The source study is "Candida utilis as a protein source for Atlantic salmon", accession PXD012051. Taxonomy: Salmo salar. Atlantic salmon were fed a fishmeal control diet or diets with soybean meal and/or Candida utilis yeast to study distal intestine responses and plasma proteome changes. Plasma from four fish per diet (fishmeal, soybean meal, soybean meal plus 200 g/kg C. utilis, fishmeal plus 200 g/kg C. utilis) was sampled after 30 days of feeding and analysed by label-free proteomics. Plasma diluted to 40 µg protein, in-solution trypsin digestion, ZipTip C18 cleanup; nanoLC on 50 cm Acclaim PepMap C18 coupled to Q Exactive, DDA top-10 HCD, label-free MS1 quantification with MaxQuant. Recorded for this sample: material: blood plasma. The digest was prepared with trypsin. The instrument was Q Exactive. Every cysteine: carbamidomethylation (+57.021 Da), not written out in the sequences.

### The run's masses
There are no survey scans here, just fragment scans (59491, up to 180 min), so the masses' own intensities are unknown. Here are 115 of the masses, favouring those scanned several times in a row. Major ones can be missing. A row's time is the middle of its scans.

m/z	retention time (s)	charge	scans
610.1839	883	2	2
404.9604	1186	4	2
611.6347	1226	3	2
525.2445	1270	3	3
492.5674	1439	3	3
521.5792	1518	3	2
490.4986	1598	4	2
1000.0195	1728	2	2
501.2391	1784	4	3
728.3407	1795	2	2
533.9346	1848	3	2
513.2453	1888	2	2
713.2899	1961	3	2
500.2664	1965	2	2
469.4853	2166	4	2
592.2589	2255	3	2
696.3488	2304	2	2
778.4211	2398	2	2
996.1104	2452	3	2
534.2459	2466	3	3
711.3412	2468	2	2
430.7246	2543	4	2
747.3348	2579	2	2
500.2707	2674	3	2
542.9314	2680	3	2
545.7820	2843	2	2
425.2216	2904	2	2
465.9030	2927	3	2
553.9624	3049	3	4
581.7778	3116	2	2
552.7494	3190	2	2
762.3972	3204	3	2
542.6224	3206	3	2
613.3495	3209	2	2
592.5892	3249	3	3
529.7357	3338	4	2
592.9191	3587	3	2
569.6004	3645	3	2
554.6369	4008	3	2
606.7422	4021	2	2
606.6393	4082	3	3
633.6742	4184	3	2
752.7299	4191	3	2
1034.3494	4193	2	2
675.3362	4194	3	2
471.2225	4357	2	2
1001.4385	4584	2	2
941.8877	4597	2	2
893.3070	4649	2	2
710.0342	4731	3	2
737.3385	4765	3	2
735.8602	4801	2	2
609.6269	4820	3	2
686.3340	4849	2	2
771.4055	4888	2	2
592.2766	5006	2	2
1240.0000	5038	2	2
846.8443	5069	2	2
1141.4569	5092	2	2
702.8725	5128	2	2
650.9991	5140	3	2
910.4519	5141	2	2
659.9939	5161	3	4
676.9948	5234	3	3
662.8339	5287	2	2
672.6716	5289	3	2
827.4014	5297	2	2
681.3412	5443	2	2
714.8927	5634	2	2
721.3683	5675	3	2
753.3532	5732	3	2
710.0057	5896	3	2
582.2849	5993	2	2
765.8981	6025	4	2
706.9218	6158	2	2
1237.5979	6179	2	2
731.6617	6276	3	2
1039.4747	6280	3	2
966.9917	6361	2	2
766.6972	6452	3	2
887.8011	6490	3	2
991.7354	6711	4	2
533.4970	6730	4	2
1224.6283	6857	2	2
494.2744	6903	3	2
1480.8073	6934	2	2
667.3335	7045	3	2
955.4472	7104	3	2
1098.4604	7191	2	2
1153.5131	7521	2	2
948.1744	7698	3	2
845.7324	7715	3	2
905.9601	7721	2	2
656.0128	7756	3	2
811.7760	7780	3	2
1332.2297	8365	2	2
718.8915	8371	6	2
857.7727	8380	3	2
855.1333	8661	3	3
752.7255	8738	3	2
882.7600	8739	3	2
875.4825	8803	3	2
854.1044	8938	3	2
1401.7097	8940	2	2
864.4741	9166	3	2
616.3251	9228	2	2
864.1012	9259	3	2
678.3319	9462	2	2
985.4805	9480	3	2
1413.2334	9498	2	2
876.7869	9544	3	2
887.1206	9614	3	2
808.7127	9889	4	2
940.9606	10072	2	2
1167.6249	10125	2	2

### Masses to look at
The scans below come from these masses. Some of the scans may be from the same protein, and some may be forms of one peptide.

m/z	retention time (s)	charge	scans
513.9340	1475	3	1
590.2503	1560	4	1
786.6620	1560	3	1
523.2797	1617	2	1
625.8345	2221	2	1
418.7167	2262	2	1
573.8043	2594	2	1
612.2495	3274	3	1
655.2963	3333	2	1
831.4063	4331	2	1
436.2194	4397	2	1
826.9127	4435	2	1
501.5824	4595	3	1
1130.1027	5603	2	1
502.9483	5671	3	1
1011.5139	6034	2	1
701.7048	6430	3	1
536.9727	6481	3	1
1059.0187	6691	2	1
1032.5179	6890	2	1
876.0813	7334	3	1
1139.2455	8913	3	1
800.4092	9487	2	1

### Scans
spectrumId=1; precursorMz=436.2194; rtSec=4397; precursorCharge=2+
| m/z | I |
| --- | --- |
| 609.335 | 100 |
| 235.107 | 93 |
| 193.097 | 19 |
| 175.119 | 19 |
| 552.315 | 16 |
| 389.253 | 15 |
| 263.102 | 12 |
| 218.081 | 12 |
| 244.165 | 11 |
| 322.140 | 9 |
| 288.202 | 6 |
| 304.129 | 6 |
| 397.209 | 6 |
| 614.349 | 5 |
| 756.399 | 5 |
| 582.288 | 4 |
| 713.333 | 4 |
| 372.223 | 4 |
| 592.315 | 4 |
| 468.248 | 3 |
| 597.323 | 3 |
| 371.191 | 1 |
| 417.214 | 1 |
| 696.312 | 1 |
Fragment matches: 175.119: y1, 235.107: a2, 263.102: b2, 288.202: y2, 304.129: internal-YTG-H2O, 322.140: internal-YTG, 592.315: y5-NH3, 609.335: y5, 756.399: y6
Possible identities:
1) DFYTGLR (prob. 0.85)
From: Active breakpoint cluster region-related protein (LOC106577639, A0A1S3N7L4)

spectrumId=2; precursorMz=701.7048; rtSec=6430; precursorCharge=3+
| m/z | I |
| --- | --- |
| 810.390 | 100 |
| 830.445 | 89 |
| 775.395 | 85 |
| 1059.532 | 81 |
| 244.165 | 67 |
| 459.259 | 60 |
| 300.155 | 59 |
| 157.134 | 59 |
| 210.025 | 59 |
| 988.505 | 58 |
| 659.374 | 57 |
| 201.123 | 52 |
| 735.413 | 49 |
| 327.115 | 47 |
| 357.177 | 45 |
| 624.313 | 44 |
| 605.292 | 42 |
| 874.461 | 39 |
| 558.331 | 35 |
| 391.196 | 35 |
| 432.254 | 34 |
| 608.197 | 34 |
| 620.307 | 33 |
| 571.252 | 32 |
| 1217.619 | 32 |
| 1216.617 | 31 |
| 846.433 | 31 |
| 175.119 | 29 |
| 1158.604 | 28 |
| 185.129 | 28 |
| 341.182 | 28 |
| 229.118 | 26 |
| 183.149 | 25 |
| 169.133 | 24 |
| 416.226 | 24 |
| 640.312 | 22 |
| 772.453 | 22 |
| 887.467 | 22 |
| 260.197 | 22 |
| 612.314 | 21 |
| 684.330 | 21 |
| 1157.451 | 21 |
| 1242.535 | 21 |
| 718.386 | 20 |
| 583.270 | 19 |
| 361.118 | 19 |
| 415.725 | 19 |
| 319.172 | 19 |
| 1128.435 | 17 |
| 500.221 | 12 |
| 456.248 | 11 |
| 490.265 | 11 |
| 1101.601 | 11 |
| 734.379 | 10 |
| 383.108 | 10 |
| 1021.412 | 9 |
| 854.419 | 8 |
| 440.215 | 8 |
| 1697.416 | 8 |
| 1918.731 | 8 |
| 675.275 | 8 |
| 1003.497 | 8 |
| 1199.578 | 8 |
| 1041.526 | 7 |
Fragment matches: 244.165: y2, 341.182: y3-NH3, 357.177: internal-DIQ, 391.196: b4, 456.248: internal-VDIQ, 459.259: y4, 490.265: b5, 558.331: y5, 605.292: b6, 659.374: y6, 718.386: b7, 772.453: y7, 846.433: b8, 887.467: y8, 1041.526: y10-H2O, 1059.532: y10, 1101.601: b11, 1158.604: y11, 1199.578: b12-NH3, 1216.617: b12, 1217.619: b12+i
Possible identities:
1) FTAAVDIQVVGDDLTVTNPK (prob. 0.99)
From: Beta-enolase (ENO3, B5DGQ7)

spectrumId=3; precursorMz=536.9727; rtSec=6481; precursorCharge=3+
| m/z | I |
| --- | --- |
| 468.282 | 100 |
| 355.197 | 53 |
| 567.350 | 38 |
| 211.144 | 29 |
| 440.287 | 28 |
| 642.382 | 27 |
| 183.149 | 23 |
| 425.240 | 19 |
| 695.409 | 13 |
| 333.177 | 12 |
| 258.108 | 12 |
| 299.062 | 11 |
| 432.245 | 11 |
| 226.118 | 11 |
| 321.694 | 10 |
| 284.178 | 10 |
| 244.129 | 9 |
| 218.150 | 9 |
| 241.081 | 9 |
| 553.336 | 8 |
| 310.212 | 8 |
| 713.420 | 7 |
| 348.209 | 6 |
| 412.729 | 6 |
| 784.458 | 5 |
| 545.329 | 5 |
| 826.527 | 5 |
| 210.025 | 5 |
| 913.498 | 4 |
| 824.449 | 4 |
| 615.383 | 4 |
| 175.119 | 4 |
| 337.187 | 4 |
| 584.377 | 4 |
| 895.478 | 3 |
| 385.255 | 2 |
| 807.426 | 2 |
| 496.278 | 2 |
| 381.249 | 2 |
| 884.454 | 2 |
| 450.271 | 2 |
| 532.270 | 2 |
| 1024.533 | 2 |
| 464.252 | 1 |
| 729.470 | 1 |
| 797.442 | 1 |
Fragment matches: no ion series assigned
Possible identities: no confident match

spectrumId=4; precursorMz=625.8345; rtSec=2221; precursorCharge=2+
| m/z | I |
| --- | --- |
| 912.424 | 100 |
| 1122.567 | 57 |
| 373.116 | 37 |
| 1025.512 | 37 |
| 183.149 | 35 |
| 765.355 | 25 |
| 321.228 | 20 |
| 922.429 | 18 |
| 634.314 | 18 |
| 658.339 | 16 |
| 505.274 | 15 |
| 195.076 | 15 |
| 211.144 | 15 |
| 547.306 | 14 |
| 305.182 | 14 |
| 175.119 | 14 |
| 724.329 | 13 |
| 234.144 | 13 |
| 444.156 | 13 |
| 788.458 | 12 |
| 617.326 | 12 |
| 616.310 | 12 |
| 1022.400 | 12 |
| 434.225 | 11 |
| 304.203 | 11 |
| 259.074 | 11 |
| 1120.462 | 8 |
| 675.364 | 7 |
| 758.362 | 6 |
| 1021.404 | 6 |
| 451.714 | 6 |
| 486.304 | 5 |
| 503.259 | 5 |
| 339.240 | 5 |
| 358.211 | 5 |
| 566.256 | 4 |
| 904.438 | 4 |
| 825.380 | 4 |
Fragment matches: 175.119: y1, 183.149: internal-PI-CO, 211.144: internal-PI, 321.228: b3-H2O, 339.240: b3, 358.211: internal-PIF, 486.304: b4, 505.274: y4, 616.310: y5-H2O, 617.326: prec-NH3²⁺, 634.314: y5, 765.355: y6, 912.424: y7, 1025.512: y8, 1122.567: y9
Possible identities:
1) KPIFMETTQR (prob. 0.99)
From: Heavy metal-binding protein HIP isoform X1 (LOC123743801, A0ABM3F4X4)

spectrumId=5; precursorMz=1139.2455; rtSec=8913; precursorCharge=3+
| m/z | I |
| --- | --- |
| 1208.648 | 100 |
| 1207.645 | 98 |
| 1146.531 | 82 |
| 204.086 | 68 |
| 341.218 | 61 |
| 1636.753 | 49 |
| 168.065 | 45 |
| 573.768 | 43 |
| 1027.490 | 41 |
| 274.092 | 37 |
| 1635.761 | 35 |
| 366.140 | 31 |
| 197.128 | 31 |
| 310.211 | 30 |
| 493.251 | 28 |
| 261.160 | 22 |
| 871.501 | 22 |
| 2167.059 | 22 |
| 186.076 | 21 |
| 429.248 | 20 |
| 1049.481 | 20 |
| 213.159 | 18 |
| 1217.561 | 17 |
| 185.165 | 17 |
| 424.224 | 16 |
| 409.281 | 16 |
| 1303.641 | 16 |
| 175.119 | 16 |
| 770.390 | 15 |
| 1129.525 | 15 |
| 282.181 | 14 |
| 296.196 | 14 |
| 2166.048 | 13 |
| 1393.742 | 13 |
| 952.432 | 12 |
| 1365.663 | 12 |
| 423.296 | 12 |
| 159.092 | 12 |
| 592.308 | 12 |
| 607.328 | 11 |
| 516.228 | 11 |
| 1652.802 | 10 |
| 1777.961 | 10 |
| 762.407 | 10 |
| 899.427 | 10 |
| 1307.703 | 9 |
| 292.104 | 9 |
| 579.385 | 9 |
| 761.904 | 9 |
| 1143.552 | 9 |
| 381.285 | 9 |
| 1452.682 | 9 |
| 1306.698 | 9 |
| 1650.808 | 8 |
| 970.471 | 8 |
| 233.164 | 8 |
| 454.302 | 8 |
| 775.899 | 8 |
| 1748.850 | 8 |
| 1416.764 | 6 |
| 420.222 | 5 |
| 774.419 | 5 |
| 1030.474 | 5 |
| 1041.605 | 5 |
Fragment matches: no ion series assigned
Possible identities: no reliable match

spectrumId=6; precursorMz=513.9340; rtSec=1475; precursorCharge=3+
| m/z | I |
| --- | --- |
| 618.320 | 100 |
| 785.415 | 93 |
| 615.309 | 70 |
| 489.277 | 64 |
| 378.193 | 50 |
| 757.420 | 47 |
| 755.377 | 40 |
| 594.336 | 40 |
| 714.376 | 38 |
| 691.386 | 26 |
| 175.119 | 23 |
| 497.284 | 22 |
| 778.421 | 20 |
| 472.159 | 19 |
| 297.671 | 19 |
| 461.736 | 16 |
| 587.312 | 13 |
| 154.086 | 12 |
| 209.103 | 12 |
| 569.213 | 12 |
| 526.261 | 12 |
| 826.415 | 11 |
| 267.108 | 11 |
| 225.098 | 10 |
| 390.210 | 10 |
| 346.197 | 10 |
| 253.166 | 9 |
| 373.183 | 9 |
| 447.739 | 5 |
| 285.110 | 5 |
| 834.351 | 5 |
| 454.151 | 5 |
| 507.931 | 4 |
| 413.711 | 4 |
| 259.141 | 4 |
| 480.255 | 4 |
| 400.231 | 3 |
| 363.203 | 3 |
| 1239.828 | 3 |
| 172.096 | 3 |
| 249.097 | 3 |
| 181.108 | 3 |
Fragment matches: 175.119: y1, 181.108: internal-AH-CO, 209.103: internal-AH, 249.097: internal-HE-H2O, 253.166: b2-NH3, 259.141: y2-NH3, 267.108: internal-HE, 373.183: y3-NH3, 378.193: y6²⁺, 390.210: y3, 413.711: y7²⁺, 461.736: b8²⁺, 489.277: y4, 507.931: prec-H2O³⁺, 526.261: b9²⁺, 587.312: a5, 615.309: b5, 618.320: y5, 714.376: b6, 755.377: y6, 757.420: a7, 785.415: b7, 826.415: y7
Possible identities:
1) IRESEVAHEVNTR (prob. 0.99)
From: Apolipoprotein A-IV (LOC106569632, A0A1S3M1D4)

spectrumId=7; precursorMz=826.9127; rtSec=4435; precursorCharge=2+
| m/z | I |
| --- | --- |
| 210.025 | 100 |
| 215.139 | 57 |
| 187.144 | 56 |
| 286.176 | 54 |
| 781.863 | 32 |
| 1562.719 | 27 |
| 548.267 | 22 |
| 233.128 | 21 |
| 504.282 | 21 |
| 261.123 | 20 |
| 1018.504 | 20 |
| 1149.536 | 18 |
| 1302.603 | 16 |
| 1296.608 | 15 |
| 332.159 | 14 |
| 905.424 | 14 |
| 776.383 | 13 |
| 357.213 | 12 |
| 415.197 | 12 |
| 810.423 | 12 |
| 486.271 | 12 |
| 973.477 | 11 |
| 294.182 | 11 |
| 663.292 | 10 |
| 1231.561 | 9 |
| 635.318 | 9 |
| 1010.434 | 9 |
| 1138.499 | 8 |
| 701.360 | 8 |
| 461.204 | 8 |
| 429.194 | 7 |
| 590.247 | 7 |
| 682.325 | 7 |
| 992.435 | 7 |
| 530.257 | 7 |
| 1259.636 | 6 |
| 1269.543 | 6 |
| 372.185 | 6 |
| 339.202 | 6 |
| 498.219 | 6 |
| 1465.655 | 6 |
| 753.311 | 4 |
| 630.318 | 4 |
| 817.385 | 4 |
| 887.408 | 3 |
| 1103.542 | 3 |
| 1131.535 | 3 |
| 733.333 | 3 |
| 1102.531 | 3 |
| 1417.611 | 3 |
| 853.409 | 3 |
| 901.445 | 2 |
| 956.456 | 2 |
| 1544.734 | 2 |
Fragment matches: 339.202: b3-H2O, 357.213: b3, 372.185: y3-H2O, 486.271: b4-H2O, 504.282: b4, 530.257: y5-H2O, 548.267: y5, 635.318: b5, 663.292: y6, 776.383: y7, 887.408: y8-H2O, 905.424: y8, 1018.504: y9, 1131.535: y10-H2O, 1149.536: y10, 1296.608: y11
Possible identities:
1) IDKFMLELDGTENK (prob. 0.99)
From: a variant or close relative of Beta-enolase (ENO3, B5DGQ7)

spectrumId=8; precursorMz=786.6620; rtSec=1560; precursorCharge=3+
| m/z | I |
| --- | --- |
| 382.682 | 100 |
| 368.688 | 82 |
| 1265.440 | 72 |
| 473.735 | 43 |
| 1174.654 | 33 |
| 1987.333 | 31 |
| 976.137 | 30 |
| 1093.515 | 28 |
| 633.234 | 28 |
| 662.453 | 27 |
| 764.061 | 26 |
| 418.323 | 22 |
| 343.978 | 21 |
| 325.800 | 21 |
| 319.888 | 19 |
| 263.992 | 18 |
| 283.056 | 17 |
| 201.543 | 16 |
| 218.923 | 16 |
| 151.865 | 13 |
Fragment matches: 382.682: b7²⁺, 473.735: b9-H2O²⁺, 633.234: y10²⁺, 1093.515: b10, 1265.440: y10
Possible identities:
1) RVCPGGHVTEPCGCCPQCAR (prob. 0.60)
From: Cysteine-rich motor neuron 1 protein (LOC106613828, A0A1S3T5U8), if the peptide is right

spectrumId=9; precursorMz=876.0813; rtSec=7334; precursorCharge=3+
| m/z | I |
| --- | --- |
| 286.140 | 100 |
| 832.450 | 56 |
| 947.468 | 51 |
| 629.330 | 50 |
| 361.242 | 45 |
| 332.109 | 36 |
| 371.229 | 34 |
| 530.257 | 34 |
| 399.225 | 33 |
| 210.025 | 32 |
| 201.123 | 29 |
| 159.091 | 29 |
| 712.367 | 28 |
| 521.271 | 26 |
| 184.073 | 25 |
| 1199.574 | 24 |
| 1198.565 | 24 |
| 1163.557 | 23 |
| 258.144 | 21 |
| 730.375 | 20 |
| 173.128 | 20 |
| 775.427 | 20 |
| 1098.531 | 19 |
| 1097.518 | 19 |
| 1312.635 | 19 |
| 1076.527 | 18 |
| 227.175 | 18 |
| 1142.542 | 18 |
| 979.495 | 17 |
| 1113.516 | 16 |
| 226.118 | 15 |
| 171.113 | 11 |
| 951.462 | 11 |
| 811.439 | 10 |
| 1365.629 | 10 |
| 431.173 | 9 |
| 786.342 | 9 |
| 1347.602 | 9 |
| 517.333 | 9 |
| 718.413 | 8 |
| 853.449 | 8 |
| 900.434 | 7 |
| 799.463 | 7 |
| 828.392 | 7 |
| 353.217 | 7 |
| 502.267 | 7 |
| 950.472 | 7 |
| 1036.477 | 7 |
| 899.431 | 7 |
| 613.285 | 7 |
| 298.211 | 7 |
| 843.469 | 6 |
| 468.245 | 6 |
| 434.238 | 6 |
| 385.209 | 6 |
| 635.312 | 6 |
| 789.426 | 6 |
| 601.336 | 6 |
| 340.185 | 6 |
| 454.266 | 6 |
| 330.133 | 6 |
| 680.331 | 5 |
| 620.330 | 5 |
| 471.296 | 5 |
Fragment matches: 171.113: internal-GL, 173.128: internal-VT-CO, 201.123: internal-VT, 227.175: internal-LL, 258.144: a3, 286.140: b3, 332.109: internal-TDD, 361.242: y3, 371.229: a4, 399.225: b4, 431.173: internal-VTDD, 502.267: a5, 517.333: y5, 530.257: b5, 601.336: a6, 629.330: b6, 712.367: b7-H2O, 718.413: y7, 730.375: b7, 775.427: y8, 811.439: b8-H2O, 832.450: y9, 947.468: y10, 1076.527: y11, 1113.516: y22²⁺, 1142.542: b11-H2O, 1163.557: y12, 1347.602: y14-H2O, 1365.629: y14
Possible identities:
1) N[+0.9840]GLLMVTVTDDVSDSEDGGSNGVTLK isolated at M+2 (prob. 0.90)
From: Heavy metal-binding protein HIP isoform X1 (LOC123743801, A0ABM3F4X4)

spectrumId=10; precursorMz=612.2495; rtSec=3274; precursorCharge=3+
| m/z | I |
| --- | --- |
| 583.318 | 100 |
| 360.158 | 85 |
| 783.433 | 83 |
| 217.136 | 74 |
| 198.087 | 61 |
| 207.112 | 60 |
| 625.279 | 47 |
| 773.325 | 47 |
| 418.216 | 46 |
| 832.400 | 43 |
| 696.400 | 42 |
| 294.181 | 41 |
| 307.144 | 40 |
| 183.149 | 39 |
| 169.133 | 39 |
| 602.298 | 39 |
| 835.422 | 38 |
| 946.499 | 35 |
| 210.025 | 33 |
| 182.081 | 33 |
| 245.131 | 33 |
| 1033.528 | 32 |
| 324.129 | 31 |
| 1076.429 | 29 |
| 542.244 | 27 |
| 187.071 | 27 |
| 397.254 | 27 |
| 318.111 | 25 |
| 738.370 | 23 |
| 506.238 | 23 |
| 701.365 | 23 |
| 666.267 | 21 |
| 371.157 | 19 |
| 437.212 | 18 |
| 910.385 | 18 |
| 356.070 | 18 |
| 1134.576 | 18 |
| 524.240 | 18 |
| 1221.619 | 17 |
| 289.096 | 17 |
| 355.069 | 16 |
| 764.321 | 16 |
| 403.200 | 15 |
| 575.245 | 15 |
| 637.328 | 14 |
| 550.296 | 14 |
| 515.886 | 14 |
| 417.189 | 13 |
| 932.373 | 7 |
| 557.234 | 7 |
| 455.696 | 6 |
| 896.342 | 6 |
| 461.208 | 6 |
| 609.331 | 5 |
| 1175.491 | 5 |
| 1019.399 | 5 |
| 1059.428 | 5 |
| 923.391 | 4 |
Fragment matches: no ion series assigned
Possible identities: not identified

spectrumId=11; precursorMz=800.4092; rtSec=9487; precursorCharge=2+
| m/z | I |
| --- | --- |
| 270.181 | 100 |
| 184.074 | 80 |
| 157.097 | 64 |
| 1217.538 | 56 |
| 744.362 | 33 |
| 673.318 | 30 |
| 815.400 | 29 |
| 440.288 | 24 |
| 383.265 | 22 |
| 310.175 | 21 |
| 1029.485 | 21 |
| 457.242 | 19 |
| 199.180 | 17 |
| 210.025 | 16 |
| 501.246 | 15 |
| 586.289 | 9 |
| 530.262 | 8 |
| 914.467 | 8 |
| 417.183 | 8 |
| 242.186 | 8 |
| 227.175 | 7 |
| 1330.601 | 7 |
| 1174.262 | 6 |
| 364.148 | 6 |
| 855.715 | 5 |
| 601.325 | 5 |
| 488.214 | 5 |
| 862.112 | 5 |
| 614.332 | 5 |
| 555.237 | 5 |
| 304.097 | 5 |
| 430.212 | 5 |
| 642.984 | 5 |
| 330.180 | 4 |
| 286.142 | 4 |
Fragment matches: 157.097: b1, 199.180: internal-II-CO, 227.175: internal-II, 242.186: a2, 270.181: b2, 286.142: internal-DVA, 304.097: internal-GMD, 310.175: y2, 364.148: internal-SEF, 383.265: b3, 417.183: internal-IGMD, 440.288: b4, 457.242: y3, 586.289: y4, 673.318: y5, 744.362: y6, 815.400: y7, 914.467: y8, 1029.485: y9, 1217.538: y11
Possible identities:
1) [+43.0058]-IIIGMDVAASEFYK (prob. 0.90)
From: Beta-enolase (ENO3, B5DGQ7)

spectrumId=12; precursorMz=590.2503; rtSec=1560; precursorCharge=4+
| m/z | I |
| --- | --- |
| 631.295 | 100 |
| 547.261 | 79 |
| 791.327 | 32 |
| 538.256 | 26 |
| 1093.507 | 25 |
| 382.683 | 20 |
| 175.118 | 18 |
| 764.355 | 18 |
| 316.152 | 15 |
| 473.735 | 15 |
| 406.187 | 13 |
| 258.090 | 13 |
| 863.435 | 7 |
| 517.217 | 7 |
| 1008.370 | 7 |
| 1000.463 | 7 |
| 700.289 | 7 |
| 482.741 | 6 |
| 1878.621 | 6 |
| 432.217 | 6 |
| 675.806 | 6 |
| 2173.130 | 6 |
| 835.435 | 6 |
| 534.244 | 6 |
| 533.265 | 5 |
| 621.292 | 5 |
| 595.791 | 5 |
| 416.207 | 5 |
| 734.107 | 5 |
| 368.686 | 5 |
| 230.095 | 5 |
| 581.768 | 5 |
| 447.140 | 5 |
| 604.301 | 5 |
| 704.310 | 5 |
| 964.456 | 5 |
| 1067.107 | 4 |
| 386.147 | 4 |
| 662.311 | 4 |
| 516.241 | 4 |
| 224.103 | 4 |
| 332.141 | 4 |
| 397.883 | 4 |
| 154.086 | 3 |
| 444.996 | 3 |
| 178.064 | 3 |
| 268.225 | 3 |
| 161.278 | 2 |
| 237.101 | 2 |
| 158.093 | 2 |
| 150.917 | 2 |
Fragment matches: 158.093: y1-NH3, 175.118: y1, 230.095: internal-CP-CO, 258.090: internal-CP, 316.152: y5²⁺, 382.683: b7²⁺, 386.147: internal-CPQ, 406.187: y3, 416.207: b3, 432.217: b8²⁺, 473.735: b9-H2O²⁺, 482.741: b9²⁺, 517.217: y4-NH3, 534.244: y4, 538.256: b10-H2O²⁺, 547.261: b10²⁺, 595.791: b11²⁺, 631.295: y5, 675.806: b12²⁺, 704.310: b13²⁺, 764.355: b7, 791.327: y6, 835.435: a8, 863.435: b8, 1008.370: y8, 1093.507: b10
Possible identities:
1) RVCPGGHVTEPCGCCPQCAR (prob. 0.99)
From: Cysteine-rich motor neuron 1 protein (LOC106613828, A0A1S3T5U8)

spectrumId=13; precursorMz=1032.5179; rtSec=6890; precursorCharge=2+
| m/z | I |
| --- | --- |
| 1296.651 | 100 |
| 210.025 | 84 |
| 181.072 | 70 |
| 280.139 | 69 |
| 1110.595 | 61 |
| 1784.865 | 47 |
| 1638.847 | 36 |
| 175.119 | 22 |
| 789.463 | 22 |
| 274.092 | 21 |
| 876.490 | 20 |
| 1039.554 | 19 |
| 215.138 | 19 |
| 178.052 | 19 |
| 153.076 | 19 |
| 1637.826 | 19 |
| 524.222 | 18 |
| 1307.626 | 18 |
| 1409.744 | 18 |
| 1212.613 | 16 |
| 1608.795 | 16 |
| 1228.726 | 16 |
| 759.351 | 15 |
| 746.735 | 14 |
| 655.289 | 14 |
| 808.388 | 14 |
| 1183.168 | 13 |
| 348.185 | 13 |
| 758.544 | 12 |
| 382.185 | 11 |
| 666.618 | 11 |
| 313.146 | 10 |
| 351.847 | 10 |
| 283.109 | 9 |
Fragment matches: 153.076: a1, 175.119: y1, 181.072: b1, 280.139: b2, 524.222: b4-NH3, 655.289: b5, 789.463: y7, 876.490: y8, 1039.554: y9, 1110.595: y10, 1296.651: y12, 1409.744: y13, 1637.826: y15
Possible identities:
1) [+43.0058]-HVFNNIGEAYSPVTGIFR (prob. 0.90)
From: Heavy metal-binding protein HIP isoform X1 (LOC123743801, A0ABM3F4X4)

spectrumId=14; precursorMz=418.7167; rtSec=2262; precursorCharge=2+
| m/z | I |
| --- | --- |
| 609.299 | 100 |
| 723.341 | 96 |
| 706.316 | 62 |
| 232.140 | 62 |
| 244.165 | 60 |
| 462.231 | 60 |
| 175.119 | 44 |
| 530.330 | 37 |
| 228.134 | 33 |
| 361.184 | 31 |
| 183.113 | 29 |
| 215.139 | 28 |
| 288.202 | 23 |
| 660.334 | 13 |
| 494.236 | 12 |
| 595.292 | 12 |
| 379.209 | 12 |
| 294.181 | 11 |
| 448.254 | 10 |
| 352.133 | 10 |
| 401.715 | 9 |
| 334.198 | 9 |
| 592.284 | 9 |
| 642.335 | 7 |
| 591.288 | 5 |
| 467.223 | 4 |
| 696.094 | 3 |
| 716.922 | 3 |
Fragment matches: 175.119: y1, 228.134: b2, 232.140: y2, 361.184: y3, 462.231: y4, 591.288: y5-H2O, 609.299: y5, 706.316: y6-NH3, 723.341: y6
Possible identities:
1) INFTEGR (prob. 0.99)
From: Glucose-6-phosphate isomerase (LOC106587569, A0A1S3PV75)

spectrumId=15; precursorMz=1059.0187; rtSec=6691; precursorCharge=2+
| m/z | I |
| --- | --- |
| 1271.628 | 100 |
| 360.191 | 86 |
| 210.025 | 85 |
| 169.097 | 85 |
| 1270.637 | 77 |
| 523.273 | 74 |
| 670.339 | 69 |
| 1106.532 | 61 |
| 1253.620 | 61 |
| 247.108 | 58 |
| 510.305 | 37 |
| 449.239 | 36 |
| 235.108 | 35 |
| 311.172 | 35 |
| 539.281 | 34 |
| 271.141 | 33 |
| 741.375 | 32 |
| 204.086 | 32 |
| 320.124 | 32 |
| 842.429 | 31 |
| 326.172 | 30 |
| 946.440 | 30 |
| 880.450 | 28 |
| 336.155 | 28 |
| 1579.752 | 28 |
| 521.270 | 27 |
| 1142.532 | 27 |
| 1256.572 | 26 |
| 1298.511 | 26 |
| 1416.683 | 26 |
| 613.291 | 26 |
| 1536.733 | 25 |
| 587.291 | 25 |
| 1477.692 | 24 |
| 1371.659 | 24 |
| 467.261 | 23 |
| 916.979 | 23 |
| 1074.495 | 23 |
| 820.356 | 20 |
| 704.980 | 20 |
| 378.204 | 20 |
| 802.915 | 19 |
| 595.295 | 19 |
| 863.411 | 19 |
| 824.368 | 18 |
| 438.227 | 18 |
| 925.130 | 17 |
Fragment matches: 169.097: b2, 271.141: internal-VNG, 311.172: internal-PVN, 336.155: internal-YTA, 467.261: internal-PVNGV, 521.270: b6-NH3, 523.273: y5, 670.339: y6, 741.375: y7, 842.429: y8, 1106.532: y10, 1253.620: y11, 1416.683: y12, 1579.752: y13
Possible identities:
1) APVNGVYYFTYTAFTTSSK (prob. 0.99)
From: Heavy metal-binding protein HIP isoform X1 (LOC123743801, A0ABM3F4X4)

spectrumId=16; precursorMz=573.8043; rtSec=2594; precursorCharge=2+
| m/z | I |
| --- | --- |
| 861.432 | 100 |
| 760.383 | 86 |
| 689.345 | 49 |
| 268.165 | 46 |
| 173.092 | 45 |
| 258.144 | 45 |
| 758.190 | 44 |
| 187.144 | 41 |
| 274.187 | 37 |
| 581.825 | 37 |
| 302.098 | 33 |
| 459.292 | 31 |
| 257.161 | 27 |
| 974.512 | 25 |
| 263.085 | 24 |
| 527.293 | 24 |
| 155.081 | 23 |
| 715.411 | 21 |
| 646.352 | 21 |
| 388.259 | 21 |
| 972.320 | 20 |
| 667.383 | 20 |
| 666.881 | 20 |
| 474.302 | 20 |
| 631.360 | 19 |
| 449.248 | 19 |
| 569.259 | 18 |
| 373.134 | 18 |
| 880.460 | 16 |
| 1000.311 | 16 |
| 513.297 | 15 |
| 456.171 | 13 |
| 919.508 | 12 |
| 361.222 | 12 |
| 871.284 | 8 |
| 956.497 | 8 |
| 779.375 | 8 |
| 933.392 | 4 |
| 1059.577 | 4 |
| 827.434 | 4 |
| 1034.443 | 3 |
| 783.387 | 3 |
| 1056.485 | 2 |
Fragment matches: 155.081: b2-H2O, 173.092: b2, 257.161: y2-H2O, 258.144: y2-NH3, 268.165: b3-H2O, 302.098: internal-ADD, 373.134: internal-ADDA, 388.259: y3, 459.292: y4, 689.345: y6, 760.383: y7, 861.432: y8, 956.497: y9-H2O, 974.512: y9
Possible identities:
1) ATLTADDALQK (prob. 0.99)
From: Apolipoprotein A-IV (LOC106569632, A0A1S3M1D4)

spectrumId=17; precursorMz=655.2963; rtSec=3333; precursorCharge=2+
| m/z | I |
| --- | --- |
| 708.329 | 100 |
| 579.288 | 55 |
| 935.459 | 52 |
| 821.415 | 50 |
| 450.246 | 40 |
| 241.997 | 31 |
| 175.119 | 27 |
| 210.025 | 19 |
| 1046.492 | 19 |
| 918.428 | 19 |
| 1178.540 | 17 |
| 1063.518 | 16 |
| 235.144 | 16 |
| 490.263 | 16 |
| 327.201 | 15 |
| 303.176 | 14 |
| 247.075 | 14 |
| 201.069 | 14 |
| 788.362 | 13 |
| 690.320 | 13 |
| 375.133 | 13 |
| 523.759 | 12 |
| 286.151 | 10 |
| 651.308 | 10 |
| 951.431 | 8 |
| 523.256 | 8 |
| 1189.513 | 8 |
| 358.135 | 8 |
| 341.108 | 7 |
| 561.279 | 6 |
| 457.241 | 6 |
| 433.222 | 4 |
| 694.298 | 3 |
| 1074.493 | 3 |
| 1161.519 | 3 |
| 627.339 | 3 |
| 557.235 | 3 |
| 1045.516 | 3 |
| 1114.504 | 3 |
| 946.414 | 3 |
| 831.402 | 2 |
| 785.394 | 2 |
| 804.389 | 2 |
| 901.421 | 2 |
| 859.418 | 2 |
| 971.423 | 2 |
Fragment matches: 175.119: y1, 247.075: b2, 286.151: y2-NH3, 303.176: y2, 358.135: internal-DQN, 375.133: b3, 433.222: y3-NH3, 450.246: y3, 523.256: y8-H2O²⁺, 561.279: y4-H2O, 579.288: y4, 690.320: y5-H2O, 708.329: y5, 804.389: y6-NH3, 821.415: y6, 918.428: y7-NH3, 935.459: y7, 1046.492: y8-NH3, 1063.518: y8, 1161.519: y9-NH3, 1178.540: y9
Possible identities:
1) MDQNLEEFQR (prob. 0.99)
From: Apolipoprotein A-IV (LOC106569632, A0A1S3M1D4)

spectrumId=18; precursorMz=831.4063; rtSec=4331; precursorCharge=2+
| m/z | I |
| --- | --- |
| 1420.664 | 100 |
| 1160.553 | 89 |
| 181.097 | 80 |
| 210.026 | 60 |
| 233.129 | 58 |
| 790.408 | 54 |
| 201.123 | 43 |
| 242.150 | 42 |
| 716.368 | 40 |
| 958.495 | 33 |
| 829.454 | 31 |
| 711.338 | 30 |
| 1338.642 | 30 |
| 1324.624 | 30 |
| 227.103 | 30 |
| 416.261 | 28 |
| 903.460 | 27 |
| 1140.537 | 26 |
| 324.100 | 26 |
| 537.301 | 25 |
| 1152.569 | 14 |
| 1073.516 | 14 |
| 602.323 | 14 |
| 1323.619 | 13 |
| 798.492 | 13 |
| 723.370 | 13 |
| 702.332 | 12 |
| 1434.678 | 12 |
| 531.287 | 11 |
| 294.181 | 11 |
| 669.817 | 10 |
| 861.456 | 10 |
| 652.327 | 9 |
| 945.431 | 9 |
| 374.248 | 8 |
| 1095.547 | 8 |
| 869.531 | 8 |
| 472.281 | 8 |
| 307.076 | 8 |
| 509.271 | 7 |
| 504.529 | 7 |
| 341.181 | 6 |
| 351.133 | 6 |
Fragment matches: 242.150: b2, 416.261: y3, 531.287: y4, 602.323: y5, 716.368: y6, 829.454: y7, 958.495: y8, 1073.516: y9, 1160.553: y10, 1323.619: y11, 1420.664: y12
Possible identities:
1) LQPYSDELNADLQR (prob. 0.99)
From: Apolipoprotein A-IV (LOC106569632, A0A1S3M1D4)

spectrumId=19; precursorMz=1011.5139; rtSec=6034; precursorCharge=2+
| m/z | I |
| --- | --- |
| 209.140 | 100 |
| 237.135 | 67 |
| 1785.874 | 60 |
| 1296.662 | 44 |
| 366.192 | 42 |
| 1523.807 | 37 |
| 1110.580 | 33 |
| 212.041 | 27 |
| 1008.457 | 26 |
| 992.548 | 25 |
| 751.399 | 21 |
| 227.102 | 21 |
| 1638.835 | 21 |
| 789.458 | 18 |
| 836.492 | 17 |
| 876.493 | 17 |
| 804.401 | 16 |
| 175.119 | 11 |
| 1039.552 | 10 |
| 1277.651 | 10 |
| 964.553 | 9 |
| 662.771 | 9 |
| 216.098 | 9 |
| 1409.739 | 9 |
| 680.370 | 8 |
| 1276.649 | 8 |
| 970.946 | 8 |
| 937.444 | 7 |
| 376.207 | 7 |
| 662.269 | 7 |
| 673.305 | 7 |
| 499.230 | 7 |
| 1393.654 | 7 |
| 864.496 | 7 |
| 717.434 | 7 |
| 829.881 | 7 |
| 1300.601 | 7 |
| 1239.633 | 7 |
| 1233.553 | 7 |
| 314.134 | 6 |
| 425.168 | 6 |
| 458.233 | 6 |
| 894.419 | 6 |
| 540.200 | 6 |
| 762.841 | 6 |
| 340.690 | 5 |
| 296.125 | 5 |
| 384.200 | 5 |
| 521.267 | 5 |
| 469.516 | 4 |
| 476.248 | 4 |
Relative to scan 13, this peptide measures about 42.01 Da lighter. Shared peaks include scan 13's y1, y7, y8, y9, y10, y12 and y13.
Fragment matches: 175.119: y1, 209.140: a2, 237.135: b2, 366.192: b3-H2O, 384.200: b3, 499.230: b4, 789.458: y7, 876.493: y8, 894.419: b8-H2O, 1039.552: y9, 1110.580: y10, 1233.553: b11, 1239.633: y11, 1296.662: y12, 1409.739: y13, 1523.807: y14, 1638.835: y15, 1785.874: y16
Possible identities:
1) HVFN[+0.9840]NIGEAYSPVTGIFR (prob. 0.95)
From: Heavy metal-binding protein HIP isoform X1 (LOC123743801, A0ABM3F4X4)

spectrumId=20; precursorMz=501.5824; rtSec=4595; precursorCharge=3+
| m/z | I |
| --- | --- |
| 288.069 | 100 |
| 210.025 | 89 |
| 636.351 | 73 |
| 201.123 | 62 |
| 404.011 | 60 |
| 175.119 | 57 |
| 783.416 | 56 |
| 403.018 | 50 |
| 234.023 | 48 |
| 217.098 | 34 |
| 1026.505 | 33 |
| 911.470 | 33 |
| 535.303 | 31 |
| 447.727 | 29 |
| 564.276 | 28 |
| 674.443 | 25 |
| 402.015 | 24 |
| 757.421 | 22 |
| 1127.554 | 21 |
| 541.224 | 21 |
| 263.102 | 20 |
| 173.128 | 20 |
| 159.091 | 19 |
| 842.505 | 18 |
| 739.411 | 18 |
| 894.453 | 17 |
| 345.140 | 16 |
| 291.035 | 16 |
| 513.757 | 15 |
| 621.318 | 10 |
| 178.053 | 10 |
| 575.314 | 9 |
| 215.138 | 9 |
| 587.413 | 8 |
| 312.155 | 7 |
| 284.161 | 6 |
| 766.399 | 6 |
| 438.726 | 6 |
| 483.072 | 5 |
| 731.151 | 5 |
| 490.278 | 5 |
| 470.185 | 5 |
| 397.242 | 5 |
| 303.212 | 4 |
Fragment matches: 175.119: y1, 263.102: b2, 303.212: y2, 345.140: internal-TDQ, 447.727: y7-NH3²⁺, 513.757: y8²⁺, 535.303: y4, 564.276: y9²⁺, 636.351: y5, 766.399: y6-NH3, 783.416: y6, 894.453: y7-NH3, 911.470: y7, 1026.505: y8, 1127.554: y9
Possible identities:
1) FDITDQFTMTKR (prob. 0.99)
From: Secreted protein (LOC123726114, A0ABM3CPU3)

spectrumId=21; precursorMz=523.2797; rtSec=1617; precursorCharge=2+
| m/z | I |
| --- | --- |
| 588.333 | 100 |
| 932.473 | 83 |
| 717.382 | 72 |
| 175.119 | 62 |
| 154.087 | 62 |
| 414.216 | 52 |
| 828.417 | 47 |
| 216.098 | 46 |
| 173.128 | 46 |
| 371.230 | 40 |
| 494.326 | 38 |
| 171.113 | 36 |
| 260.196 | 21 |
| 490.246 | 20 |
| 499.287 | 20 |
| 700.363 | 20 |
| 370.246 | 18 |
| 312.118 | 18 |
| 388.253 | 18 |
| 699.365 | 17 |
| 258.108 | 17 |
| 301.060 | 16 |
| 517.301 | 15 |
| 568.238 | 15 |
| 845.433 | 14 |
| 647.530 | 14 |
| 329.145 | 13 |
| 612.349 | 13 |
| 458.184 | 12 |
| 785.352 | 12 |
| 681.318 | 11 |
Fragment matches: 173.128: a2, 216.098: internal-SQ, 258.108: internal-QE, 260.196: y2, 329.145: internal-QEA, 370.246: y3-H2O, 371.230: y3-NH3, 388.253: y3, 414.216: y7-H2O²⁺, 458.184: internal-QEAE, 499.287: y4-H2O, 517.301: y4, 588.333: y5, 699.365: y6-H2O, 700.363: y6-NH3, 717.382: y6, 828.417: y7-NH3, 845.433: y7, 932.473: y8
Possible identities:
1) LSQEAEQLK (prob. 0.99)
From: Apolipoprotein A-IV (LOC106569632, A0A1S3M1D4)

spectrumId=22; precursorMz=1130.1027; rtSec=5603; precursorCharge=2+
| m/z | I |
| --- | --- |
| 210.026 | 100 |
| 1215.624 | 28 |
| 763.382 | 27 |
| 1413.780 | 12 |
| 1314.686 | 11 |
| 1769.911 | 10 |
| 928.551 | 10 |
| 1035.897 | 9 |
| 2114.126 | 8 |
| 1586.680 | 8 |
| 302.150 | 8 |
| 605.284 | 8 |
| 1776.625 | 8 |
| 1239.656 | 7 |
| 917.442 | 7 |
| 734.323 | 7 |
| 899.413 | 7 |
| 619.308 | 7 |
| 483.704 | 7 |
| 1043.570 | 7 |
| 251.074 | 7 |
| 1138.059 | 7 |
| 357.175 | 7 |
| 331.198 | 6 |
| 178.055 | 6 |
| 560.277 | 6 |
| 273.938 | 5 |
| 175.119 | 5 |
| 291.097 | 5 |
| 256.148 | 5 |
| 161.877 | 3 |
Against scan 2, the neutral mass is about 156.10 Da heavier. The peaks in common include that scan's b6. Shifted by that mass: that scan's y7 to 928.551 (y8 here), y8 to 1043.570 (y9 here), y10 to 1215.624 (y11 here), y11 to 1314.686 (y12 here).
Fragment matches: 175.119: y1, 302.150: b3-H2O, 357.175: internal-DIQ, 605.284: b6, 928.551: y8, 1043.570: y9, 1215.624: y11, 1314.686: y12, 1413.780: y13, 1769.911: y16
Possible identities:
1) FTAAVDIQVVGDDLTVTNPKR (prob. 0.90)
From: Beta-enolase (ENO3, B5DGQ7)

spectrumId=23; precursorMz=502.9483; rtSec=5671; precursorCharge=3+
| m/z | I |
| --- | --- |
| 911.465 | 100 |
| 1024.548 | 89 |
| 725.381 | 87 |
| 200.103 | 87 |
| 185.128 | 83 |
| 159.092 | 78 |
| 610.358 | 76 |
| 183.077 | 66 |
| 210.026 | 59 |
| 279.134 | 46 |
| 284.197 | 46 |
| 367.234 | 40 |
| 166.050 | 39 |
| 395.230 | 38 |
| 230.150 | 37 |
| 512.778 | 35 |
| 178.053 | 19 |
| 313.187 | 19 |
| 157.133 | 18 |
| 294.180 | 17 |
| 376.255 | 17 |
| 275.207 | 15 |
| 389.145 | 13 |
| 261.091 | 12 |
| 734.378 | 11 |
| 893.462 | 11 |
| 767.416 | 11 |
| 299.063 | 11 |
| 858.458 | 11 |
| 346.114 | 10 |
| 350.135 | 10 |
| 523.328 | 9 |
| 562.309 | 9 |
Fragment matches: 157.133: internal-LA-CO, 159.092: immonium W, 183.077: b2-NH3, 185.128: internal-LA, 200.103: b2, 230.150: internal-TK, 275.207: y2, 284.197: internal-LAV, 313.187: b3, 350.135: internal-DSF, 376.255: y3, 389.145: internal-WDS, 512.778: y8²⁺, 523.328: y4, 562.309: y9²⁺, 610.358: y5, 725.381: y6, 893.462: y7-H2O, 911.465: y7, 1024.548: y8
Possible identities:
1) AQLAVLWDSFTKK (prob. 0.99)
From: Apolipoprotein A-IV (LOC106569632, A0A1S3M1D4)

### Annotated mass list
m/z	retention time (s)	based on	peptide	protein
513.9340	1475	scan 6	IRESEVAHEVNTR	Apolipoprotein A-IV (A0A1S3M1D4)
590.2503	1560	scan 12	RVCPGGHVTEPCGCCPQCAR	Cysteine-rich motor neuron 1 protein (A0A1S3T5U8)
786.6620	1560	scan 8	RVCPGGHVTEPCGCCPQCAR (uncertain)	Cysteine-rich motor neuron 1 protein (A0A1S3T5U8), if the peptide is right
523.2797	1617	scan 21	LSQEAEQLK	Apolipoprotein A-IV (A0A1S3M1D4)
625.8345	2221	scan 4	KPIFMETTQR	Heavy metal-binding protein HIP isoform X1 (A0ABM3F4X4)
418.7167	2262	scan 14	INFTEGR	Glucose-6-phosphate isomerase (A0A1S3PV75)
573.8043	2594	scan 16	ATLTADDALQK	Apolipoprotein A-IV (A0A1S3M1D4)
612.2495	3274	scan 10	no label	-
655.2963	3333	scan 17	MDQNLEEFQR	Apolipoprotein A-IV (A0A1S3M1D4)
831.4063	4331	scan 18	LQPYSDELNADLQR	Apolipoprotein A-IV (A0A1S3M1D4)
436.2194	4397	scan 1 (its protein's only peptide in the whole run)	DFYTGLR	Active breakpoint cluster region-related protein (A0A1S3N7L4) (rests on one peptide)
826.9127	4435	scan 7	IDKFMLELDGTENK	a variant or close relative of ENO3
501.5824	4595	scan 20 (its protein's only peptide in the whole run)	FDITDQFTMTKR	Secreted protein (A0ABM3CPU3) (rests on one peptide)
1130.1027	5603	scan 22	FTAAVDIQVVGDDLTVTNPKR	ENO3
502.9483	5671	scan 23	AQLAVLWDSFTKK	Apolipoprotein A-IV (A0A1S3M1D4)
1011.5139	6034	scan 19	HVFN[+0.9840]NIGEAYSPVTGIFR	Heavy metal-binding protein HIP isoform X1 (A0ABM3F4X4)
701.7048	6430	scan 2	FTAAVDIQVVGDDLTVTNPK	ENO3
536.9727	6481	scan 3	no label	-
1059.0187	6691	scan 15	APVNGVYYFTYTAFTTSSK	Heavy metal-binding protein HIP isoform X1 (A0ABM3F4X4)
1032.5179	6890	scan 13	[+43.0058]-HVFNNIGEAYSPVTGIFR	Heavy metal-binding protein HIP isoform X1 (A0ABM3F4X4)
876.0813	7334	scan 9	N[+0.9840]GLLMVTVTDDVSDSEDGGSNGVTLK isolated at M+2	Heavy metal-binding protein HIP isoform X1 (A0ABM3F4X4)
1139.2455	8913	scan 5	no label	-
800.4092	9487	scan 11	[+43.0058]-IIIGMDVAASEFYK	ENO3

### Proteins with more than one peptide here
- Scans 2, 7, 11 and 22: 4 peptides of Beta-enolase (ENO3, B5DGQ7) or of its close relatives.
- Scans 4, 9, 13, 15 and 19: 4 peptides of Heavy metal-binding protein HIP isoform X1 (LOC123743801, A0ABM3F4X4). These scans cover residues 29-38, 164-200 and 209-234 of its 268 residues.
- Scans 6, 16, 17, 18, 21 and 23: 6 peptides of Apolipoprotein A-IV (LOC106569632, A0A1S3M1D4). These scans cover residues 43-66, 96-104, 118-131, 189-198 and 241-253 of its 255 residues.